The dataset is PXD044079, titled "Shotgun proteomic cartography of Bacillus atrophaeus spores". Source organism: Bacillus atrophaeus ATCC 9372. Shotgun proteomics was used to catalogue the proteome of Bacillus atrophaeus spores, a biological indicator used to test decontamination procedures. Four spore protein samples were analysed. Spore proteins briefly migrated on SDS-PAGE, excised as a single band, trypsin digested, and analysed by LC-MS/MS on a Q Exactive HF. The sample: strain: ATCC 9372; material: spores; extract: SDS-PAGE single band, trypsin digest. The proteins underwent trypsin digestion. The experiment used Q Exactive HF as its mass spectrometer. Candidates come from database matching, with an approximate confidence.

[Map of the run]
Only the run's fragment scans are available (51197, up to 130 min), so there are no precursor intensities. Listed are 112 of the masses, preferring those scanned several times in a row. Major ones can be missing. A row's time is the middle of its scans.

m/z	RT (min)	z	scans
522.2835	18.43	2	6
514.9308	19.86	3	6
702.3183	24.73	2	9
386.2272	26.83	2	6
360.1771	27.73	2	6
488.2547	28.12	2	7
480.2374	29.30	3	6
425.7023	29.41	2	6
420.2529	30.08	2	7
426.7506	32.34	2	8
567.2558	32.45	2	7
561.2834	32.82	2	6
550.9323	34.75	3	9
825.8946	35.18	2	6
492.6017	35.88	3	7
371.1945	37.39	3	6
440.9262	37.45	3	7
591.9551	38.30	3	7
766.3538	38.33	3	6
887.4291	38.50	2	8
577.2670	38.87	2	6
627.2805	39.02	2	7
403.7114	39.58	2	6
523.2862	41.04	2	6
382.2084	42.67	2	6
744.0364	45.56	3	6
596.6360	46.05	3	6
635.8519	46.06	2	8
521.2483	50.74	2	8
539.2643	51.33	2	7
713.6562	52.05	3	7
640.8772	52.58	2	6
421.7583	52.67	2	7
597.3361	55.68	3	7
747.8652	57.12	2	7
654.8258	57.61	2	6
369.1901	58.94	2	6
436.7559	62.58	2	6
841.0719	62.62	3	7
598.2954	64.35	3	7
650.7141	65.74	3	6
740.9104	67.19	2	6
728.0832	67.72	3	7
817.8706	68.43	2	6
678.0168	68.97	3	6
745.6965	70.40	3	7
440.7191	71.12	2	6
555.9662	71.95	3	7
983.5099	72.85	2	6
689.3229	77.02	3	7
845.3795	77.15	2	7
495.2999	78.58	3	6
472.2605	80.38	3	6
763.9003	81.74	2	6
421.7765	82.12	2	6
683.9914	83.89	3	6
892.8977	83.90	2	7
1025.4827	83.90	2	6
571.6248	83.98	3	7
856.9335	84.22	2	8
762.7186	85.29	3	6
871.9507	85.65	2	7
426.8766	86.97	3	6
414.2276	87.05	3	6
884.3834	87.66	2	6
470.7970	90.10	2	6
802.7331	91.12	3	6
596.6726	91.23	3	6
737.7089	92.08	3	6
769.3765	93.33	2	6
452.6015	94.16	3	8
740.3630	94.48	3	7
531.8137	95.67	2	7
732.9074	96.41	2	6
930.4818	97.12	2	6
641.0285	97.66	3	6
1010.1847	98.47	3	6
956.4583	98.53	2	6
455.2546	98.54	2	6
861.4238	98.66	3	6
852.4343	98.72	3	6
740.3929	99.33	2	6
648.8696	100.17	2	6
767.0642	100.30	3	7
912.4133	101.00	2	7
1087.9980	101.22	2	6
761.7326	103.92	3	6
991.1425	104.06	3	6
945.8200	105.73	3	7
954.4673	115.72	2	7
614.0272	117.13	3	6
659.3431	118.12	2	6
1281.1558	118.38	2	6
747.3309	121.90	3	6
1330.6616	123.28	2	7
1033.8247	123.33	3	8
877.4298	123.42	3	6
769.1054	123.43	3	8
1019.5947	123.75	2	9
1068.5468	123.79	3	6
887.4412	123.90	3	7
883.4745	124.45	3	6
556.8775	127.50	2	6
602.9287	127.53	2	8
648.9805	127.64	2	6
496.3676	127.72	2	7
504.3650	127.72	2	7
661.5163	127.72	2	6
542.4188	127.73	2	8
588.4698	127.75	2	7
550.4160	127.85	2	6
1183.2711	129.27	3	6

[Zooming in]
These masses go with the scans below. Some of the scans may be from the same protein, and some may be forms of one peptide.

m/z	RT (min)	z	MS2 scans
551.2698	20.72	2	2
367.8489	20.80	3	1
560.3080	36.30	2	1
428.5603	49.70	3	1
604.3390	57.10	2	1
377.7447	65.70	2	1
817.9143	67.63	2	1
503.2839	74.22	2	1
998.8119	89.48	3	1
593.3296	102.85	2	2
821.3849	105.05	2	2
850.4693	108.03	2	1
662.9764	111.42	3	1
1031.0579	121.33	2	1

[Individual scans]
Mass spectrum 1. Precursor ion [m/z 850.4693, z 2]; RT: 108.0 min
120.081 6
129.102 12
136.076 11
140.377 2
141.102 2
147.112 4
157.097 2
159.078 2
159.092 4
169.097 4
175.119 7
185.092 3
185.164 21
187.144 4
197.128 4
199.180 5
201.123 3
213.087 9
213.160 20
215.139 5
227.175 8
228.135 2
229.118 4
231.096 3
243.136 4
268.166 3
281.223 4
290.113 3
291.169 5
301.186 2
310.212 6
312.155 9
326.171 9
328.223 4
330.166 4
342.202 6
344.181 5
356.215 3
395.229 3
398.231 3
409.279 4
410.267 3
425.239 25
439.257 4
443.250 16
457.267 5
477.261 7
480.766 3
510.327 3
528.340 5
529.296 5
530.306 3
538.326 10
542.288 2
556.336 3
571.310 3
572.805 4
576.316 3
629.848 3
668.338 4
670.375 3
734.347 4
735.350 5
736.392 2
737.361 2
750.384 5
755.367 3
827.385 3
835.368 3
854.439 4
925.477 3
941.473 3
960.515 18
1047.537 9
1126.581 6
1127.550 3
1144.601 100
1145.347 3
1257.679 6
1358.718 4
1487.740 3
Peptide call: LVETLPSPLC(+57.02)ISVSGK (confident, 99%)
From: histidine kinase (BATR1942_04760, A0ABM5LVL5)
Annotation: 147.112 y1, 291.169 y3, 477.261 y5, 750.384 y7, 960.515 y9, 480.766 y9++, 1047.537 y10, 1144.601 y11, 572.805 y11++, 1257.679 y12, 1358.718 y13, 213.160 b2, 342.202 b3, 443.250 b4, 556.336 b5, 129.102 y1-H2O, 1126.581 y11-H2O, 425.239 b4-H2O, 538.326 b5-H2O, 185.164 a2, 528.340 a5, 157.097 int PS-CO, 185.092 int PS, 187.144 int TL-CO, 197.128 int TL-H2O, 201.123 int IS, 213.087 int ET-H2O, 215.139 int TL, 229.118 int VE, 231.096 int ET, 312.155 int VET-H2O, 326.171 int ETL-H2O, 330.166 int VET, 344.181 int ETL, 395.229 int LPSP, 668.338 int PSPLC(+57.02)I

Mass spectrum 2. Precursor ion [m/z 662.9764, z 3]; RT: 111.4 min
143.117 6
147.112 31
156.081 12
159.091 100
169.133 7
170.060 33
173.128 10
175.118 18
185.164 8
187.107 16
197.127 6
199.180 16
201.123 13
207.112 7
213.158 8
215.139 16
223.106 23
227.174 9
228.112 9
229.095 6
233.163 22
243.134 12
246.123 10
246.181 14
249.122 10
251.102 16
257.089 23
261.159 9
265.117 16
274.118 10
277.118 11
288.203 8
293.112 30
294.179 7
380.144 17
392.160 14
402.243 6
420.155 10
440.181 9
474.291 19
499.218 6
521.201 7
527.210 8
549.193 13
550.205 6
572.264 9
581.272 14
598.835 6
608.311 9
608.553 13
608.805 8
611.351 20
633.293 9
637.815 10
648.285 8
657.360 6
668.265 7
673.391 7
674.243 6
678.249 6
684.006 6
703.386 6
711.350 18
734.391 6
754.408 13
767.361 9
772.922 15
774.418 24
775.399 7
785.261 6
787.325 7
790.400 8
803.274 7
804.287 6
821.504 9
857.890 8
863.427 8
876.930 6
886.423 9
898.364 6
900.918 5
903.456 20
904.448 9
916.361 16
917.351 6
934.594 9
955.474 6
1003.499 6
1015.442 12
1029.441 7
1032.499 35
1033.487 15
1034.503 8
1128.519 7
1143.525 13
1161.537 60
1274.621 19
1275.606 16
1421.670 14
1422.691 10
Peptide call: WSYEFIEEEYHDIVK (confident, 99%)
From: histidine kinase (BATR1942_04760, A0ABM5LVL5)
Annotation: 147.112 y1, 246.181 y2, 474.291 y4, 611.351 y5, 774.418 y6, 903.456 y7, 1032.499 y8, 1161.537 y9, 581.272 y9++, 1274.621 y10, 637.815 y10++, 711.350 y11++, 900.918 y14++, 274.118 b2, 886.423 y7-NH3, 1143.525 y9-H2O, 572.264 y9-H2O++, 767.361 y12-NH3++, 246.123 a2, 380.144 int SYE, 440.181 int YEF, 527.210 int SYEF, 159.091 imm. W

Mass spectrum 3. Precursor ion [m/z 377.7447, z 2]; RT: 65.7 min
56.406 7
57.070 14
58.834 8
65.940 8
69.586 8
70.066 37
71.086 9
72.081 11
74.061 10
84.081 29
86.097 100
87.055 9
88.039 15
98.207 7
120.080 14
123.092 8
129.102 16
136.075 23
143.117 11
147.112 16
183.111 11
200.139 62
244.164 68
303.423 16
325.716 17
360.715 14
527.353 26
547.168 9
Peptide call: NLGLLPK (fairly confident, 90%)
From: TIGR01741 family protein (BATR1942_00955, A0ABN3Z5G2)
Annotation: 147.112 y1, 244.164 y2, 527.353 y5, 129.102 y1-H2O, 87.055 a1, 200.139 a2, 70.066 imm. P, 84.081 imm. K-NH3, 86.097 imm. L/I

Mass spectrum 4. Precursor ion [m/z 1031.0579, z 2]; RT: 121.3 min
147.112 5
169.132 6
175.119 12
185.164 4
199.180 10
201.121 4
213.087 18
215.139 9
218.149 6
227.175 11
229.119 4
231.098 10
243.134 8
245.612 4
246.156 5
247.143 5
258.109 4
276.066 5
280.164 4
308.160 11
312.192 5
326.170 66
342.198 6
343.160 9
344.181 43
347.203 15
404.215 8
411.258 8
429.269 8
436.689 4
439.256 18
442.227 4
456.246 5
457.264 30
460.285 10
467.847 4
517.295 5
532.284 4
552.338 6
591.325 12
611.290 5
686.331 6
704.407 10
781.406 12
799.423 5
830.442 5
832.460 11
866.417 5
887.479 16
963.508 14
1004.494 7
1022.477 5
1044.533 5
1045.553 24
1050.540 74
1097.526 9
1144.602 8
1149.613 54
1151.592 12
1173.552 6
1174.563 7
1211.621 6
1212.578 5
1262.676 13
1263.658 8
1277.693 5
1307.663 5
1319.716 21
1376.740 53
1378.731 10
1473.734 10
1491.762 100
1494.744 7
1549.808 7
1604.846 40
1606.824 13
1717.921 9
Peptide call: ETILIDGGLVSMQLMLTAR (confident, 99%)
From: Dehydrogenase (BATR1942_00615, A0ABM5LTB2)
Annotation: 175.119 y1, 246.156 y2, 347.203 y3, 460.285 y4, 591.325 y5, 704.407 y6, 832.460 y7, 963.508 y8, 1050.540 y9, 1149.613 y10, 1262.676 y11, 1319.716 y12, 1376.740 y13, 1491.762 y14, 1604.846 y15, 1717.921 y16, 231.098 b2, 344.181 b3, 457.264 b4, 799.423 b8, 1473.734 y14-H2O, 213.087 b2-H2O, 326.170 b3-H2O, 439.256 b4-H2O, 552.338 b5-H2O, 781.406 b8-H2O, 1211.621 b12-H2O, 429.269 a4, 199.180 int IL-CO, 201.121 int ID-CO, 215.139 int TI, 227.175 int IL, 229.119 int ID, 343.160 int IDGG

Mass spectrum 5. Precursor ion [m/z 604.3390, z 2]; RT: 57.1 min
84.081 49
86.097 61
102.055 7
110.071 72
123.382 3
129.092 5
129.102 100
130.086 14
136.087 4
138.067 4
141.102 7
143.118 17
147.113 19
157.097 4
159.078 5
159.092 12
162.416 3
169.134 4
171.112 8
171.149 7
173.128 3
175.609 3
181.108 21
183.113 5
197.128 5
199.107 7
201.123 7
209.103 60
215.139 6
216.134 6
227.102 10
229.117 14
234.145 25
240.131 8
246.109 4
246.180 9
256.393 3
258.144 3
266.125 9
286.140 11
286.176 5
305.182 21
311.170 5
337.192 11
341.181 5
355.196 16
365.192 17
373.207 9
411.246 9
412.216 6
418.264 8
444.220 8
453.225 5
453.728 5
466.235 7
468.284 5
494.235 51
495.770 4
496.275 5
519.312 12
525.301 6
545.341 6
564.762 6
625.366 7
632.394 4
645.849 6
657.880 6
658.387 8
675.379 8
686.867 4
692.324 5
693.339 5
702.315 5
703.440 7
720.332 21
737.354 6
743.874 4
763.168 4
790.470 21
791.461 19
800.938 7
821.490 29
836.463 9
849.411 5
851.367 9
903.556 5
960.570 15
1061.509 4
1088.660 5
Peptide call: LDGTPVHLEVK (leaning, 65%)
From: histidine kinase (BATR1942_04760, A0ABM5LVL5), if the peptide is right
Annotation: 147.113 y1, 246.180 y2, 625.366 y5, 821.490 y7, 411.246 y7++, 229.117 b2, 286.140 b3, 129.102 y1-H2O, 130.086 y1-NH3, 466.235 b5-H2O, 201.123 a2, 258.144 a3, 355.196 int GTPV, 675.379 int PVHLEV, 84.081 imm. K-NH3, 86.097 imm. L/I, 102.055 imm. E, 110.071 imm. H

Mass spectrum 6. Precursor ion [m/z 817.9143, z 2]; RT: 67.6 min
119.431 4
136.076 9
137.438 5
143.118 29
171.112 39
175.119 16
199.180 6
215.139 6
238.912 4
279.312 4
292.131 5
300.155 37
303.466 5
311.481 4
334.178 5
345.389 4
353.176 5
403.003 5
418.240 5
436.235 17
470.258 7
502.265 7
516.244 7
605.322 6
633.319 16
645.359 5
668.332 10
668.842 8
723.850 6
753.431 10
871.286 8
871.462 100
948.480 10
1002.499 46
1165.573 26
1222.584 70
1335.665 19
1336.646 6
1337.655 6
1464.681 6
Peptide call: AVELGYMPQEVKDR (confident, 99%)
From: Dehydrogenase (BATR1942_00615, A0ABM5LTB2)
Annotation: 175.119 y1, 418.240 y3, 871.462 y7, 436.235 y7++, 1002.499 y8, 1165.573 y9, 1222.584 y10, 1335.665 y11, 668.332 y11++, 171.112 b2, 300.155 b3, 470.258 b5, 633.319 b6, 723.850 y12-H2O++, 143.118 a2, 334.178 int LGY, 136.076 imm. Y

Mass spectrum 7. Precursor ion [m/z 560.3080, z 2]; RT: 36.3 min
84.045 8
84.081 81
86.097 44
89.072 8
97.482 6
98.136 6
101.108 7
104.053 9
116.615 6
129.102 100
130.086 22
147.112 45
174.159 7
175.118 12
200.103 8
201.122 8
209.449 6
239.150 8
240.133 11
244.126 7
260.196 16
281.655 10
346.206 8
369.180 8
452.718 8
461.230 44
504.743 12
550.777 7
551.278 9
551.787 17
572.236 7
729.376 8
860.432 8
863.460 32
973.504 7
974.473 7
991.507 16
Peptide call: KQTEELMLK (confident, 99%)
From: histidine kinase (BATR1942_04760, A0ABM5LVL5)
Annotation: 147.112 y1, 260.196 y2, 863.460 y7, 991.507 y8, 244.126 b4++, 729.376 b6, 860.432 b7, 973.504 b8, 129.102 y1-H2O, 130.086 y1-NH3, 974.473 y8-NH3, 239.150 b2-H2O, 240.133 b2-NH3, 101.108 a1, 551.787 prec-NH3++, 84.045 imm. E-H2O, 84.081 imm. K-NH3, 86.097 imm. L/I, 104.053 imm. M

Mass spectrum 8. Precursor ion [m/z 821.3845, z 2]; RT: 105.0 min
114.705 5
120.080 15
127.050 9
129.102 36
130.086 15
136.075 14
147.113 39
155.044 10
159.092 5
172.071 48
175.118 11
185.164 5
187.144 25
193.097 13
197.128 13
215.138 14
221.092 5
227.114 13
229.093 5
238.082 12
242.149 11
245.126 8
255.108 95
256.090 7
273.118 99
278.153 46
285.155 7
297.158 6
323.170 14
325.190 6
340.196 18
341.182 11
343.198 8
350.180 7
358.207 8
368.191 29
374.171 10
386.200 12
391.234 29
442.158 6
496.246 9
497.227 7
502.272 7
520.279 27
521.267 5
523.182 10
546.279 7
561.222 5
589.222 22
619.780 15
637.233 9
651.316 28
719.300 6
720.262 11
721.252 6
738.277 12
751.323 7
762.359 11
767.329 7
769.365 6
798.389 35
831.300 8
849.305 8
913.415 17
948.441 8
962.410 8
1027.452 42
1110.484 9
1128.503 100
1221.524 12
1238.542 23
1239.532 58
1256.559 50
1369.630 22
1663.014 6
Peptide call: GNTLQTNDFMEIMK (confident, 99%)
From: Dehydrogenase (BATR1942_00615, A0ABM5LTB2)
Annotation: 147.113 y1, 278.153 y2, 391.234 y3, 520.279 y4, 651.316 y5, 798.389 y6, 913.415 y7, 1027.452 y8, 1128.503 y9, 1256.559 y10, 1369.630 y11, 172.071 b2, 273.118 b3, 386.200 b4, 129.102 y1-H2O, 130.086 y1-NH3, 502.272 y4-H2O, 1110.484 y9-H2O, 1238.542 y10-H2O, 1239.532 y10-NH3, 619.780 y10-H2O++, 155.044 b2-NH3, 255.108 b3-H2O, 256.090 b3-NH3, 368.191 b4-H2O, 496.246 b5-H2O, 497.227 b5-NH3, 245.126 a3, 358.207 a4, 187.144 int TL-CO, 197.128 int TL-H2O, 215.138 int TL, 242.149 int LQ, 343.198 int TLQ, 374.171 int MEI, 523.182 int DFME, 120.080 imm. F

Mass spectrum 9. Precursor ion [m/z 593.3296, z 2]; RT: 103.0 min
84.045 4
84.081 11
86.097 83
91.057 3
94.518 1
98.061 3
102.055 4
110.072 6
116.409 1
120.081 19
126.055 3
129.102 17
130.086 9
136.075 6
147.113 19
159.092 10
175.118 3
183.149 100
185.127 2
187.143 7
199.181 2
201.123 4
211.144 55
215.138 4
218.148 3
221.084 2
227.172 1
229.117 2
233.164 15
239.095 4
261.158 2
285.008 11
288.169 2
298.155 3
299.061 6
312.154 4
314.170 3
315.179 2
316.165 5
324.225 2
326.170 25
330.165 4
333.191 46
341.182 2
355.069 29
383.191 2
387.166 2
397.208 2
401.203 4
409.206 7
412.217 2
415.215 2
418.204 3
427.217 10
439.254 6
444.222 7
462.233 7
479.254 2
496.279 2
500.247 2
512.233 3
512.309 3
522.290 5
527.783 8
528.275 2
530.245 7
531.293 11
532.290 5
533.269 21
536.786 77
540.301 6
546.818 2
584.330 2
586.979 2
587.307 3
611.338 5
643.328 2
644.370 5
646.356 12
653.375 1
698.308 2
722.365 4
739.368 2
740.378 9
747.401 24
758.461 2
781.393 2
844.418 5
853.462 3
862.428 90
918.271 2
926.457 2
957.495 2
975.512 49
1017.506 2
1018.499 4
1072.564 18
Peptide call: LPIDTIAEWK (confident, 99%)
From: Dehydrogenase (BATR1942_00615, A0ABM5LTB2)
Annotation: 147.113 y1, 333.191 y2, 462.233 y3, 533.269 y4, 646.356 y5, 747.401 y6, 862.428 y7, 975.512 y8, 1072.564 y9, 536.786 y9++, 211.144 b2, 324.225 b3, 439.254 b4, 540.301 b5, 853.462 b8, 129.102 y1-H2O, 130.086 y1-NH3, 315.179 y2-H2O, 316.165 y2-NH3, 444.222 y3-H2O, 844.418 y7-H2O, 957.495 y8-H2O, 479.254 y8-H2O++, 527.783 y9-H2O++, 528.275 y9-NH3++, 522.290 b5-H2O, 183.149 a2, 512.309 a5, 185.127 int IA, 187.143 int TI-CO, 201.123 int ID-CO, 215.138 int TI, 229.117 int ID, 312.154 int IDT-H2O, 314.170 int IAE, 326.170 int PID, 330.165 int IDT, 387.166 int AEW, 401.203 int DTIA, 415.215 int TIAE, 427.217 int PIDT, 500.247 int IAEW, 611.338 int PIDTIA, 84.045 imm. E-H2O, 84.081 imm. K-NH3, 86.097 imm. L/I, 102.055 imm. E, 159.092 imm. W

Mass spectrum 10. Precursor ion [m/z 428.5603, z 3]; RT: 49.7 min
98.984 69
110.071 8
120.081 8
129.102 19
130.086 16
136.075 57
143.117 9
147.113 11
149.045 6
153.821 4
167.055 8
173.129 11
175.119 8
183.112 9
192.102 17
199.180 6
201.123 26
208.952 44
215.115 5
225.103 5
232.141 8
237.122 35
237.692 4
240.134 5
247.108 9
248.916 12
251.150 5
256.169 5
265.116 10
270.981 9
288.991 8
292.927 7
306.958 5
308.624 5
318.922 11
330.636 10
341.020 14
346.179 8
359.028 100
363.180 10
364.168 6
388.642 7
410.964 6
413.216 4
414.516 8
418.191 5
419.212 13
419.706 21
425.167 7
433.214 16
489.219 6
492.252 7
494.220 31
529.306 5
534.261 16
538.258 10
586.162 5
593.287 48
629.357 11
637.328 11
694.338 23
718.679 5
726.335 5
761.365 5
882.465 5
Peptide call: TDIHAVLTSNGR (fairly confident, 90%)
From: histidine kinase (BATR1942_04760, A0ABM5LVL5)
Annotation: 175.119 y1, 232.141 y2, 346.179 y3, 433.214 y4, 534.261 y5, 538.258 b5, 637.328 b6, 215.115 y2-NH3, 110.071 imm. H

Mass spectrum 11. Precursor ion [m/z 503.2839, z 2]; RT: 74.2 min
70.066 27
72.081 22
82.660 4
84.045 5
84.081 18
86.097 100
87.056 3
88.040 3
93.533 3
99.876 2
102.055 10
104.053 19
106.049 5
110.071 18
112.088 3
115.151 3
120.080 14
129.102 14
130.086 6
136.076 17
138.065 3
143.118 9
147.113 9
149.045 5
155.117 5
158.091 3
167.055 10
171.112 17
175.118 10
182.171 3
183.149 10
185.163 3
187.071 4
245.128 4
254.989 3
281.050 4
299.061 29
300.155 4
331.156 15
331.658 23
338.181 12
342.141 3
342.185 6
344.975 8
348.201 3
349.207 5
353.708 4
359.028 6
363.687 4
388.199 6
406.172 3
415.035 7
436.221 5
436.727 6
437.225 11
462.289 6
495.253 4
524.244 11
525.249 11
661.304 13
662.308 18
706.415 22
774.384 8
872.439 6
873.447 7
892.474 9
Peptide call: IGEPFLTTK (confident, 99%)
From: histidine kinase (BATR1942_04760, A0ABM5LVL5)
Annotation: 147.113 y1, 349.207 y3, 462.289 y4, 706.415 y6, 353.708 y6++, 892.474 y8, 171.112 b2, 300.155 b3, 129.102 y1-H2O, 130.086 y1-NH3, 143.118 a2, 70.066 imm. P, 84.045 imm. E-H2O, 84.081 imm. K-NH3, 86.097 imm. L/I, 102.055 imm. E, 120.080 imm. F

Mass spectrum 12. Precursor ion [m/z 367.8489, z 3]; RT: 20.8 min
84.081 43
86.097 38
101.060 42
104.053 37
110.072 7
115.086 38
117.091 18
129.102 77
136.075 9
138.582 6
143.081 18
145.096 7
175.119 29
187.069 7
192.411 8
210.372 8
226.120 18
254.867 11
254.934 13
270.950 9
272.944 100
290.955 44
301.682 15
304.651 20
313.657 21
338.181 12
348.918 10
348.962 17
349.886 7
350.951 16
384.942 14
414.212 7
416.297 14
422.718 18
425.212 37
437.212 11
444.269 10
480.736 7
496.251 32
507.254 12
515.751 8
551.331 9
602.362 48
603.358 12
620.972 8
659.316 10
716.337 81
Peptide call: AADKGYASYR (confident, 99%)
From: Dehydrogenase (BATR1942_00615, A0ABM5LTB2)
Annotation: 175.119 y1, 338.181 y2, 425.212 y3, 496.251 y4, 659.316 y5, 716.337 y6, 422.718 y7++, 515.751 y9++, 143.081 b2, 115.086 a2, 84.081 imm. K-NH3, 136.075 imm. Y

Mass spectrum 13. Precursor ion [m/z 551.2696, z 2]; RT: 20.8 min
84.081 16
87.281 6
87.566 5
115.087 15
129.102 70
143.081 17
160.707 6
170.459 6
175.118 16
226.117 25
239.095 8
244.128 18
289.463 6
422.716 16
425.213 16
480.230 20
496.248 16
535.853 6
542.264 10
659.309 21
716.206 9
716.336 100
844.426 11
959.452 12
Same neutral mass as scan 12, in a different charge state and at about the same time. Recurring here: that scan's b2, y1, y3, y4, y5, y6 and y7++.
Peptide call: AADKGYASYR (confident, 99%)
From: Dehydrogenase (BATR1942_00615, A0ABM5LTB2)
Annotation: 175.118 y1, 425.213 y3, 496.248 y4, 659.309 y5, 716.336 y6, 844.426 y7, 422.716 y7++, 959.452 y8, 480.230 y8++, 143.081 b2, 115.087 a2, 542.264 prec-H2O++, 244.128 int DK, 84.081 imm. K-NH3

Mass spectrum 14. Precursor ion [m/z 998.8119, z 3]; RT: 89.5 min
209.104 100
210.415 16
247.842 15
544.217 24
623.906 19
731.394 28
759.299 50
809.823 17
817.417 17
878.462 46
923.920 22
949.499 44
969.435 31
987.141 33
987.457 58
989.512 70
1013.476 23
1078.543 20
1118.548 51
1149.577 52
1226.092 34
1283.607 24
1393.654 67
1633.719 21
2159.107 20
Peptide call: AHGYDTNPIGGYDKENIAEAFGLEKER (fairly confident, 90%)
From: Dehydrogenase (BATR1942_00615, A0ABM5LTB2)
Annotation: 731.394 y6, 878.462 y7, 949.499 y8, 1078.543 y9, 1149.577 y10, 817.417 y14++, 1013.476 y18++, 1118.548 y20++, 1226.092 y22++, 1283.607 y23++, 1393.654 y25++, 209.104 b2, 544.217 b5, 759.299 b7, 969.435 b9

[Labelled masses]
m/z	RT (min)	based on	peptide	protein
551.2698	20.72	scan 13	AADKGYASYR	Dehydrogenase (A0ABM5LTB2)
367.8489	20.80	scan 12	AADKGYASYR	Dehydrogenase (A0ABM5LTB2)
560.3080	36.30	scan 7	KQTEELMLK	histidine kinase (A0ABM5LVL5)
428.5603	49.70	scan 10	TDIHAVLTSNGR	histidine kinase (A0ABM5LVL5)
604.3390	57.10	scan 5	LDGTPVHLEVK (uncertain)	histidine kinase (A0ABM5LVL5), if the peptide is right
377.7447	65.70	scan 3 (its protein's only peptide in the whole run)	NLGLLPK	TIGR01741 family protein (A0ABN3Z5G2) (rests on one peptide)
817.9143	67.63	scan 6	AVELGYMPQEVKDR	Dehydrogenase (A0ABM5LTB2)
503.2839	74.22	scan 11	IGEPFLTTK	histidine kinase (A0ABM5LVL5)
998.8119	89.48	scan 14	AHGYDTNPIGGYDKENIAEAFGLEKER	Dehydrogenase (A0ABM5LTB2)
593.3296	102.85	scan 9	LPIDTIAEWK	Dehydrogenase (A0ABM5LTB2)
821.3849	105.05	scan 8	GNTLQTNDFMEIMK	Dehydrogenase (A0ABM5LTB2)
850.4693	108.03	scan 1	LVETLPSPLC(+57.02)ISVSGK	histidine kinase (A0ABM5LVL5)
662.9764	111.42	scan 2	WSYEFIEEEYHDIVK	histidine kinase (A0ABM5LVL5)
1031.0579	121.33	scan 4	ETILIDGGLVSMQLMLTAR	Dehydrogenase (A0ABM5LTB2)

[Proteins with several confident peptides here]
- Scans 1, 2, 7, 10 and 11: 5 peptides of histidine kinase (BATR1942_04760, A0ABM5LVL5). These scans cover residues 15-26, 148-163, 187-201, 381-389 and 557-565 of its 606 residues. Scan 5 may belong here too.
- Scans 4, 6, 8, 9, 12, 13 and 14: 6 peptides of Dehydrogenase (BATR1942_00615, A0ABM5LTB2). These scans cover residues 2-15, 104-117, 136-181 and 193-212 of its 212 residues.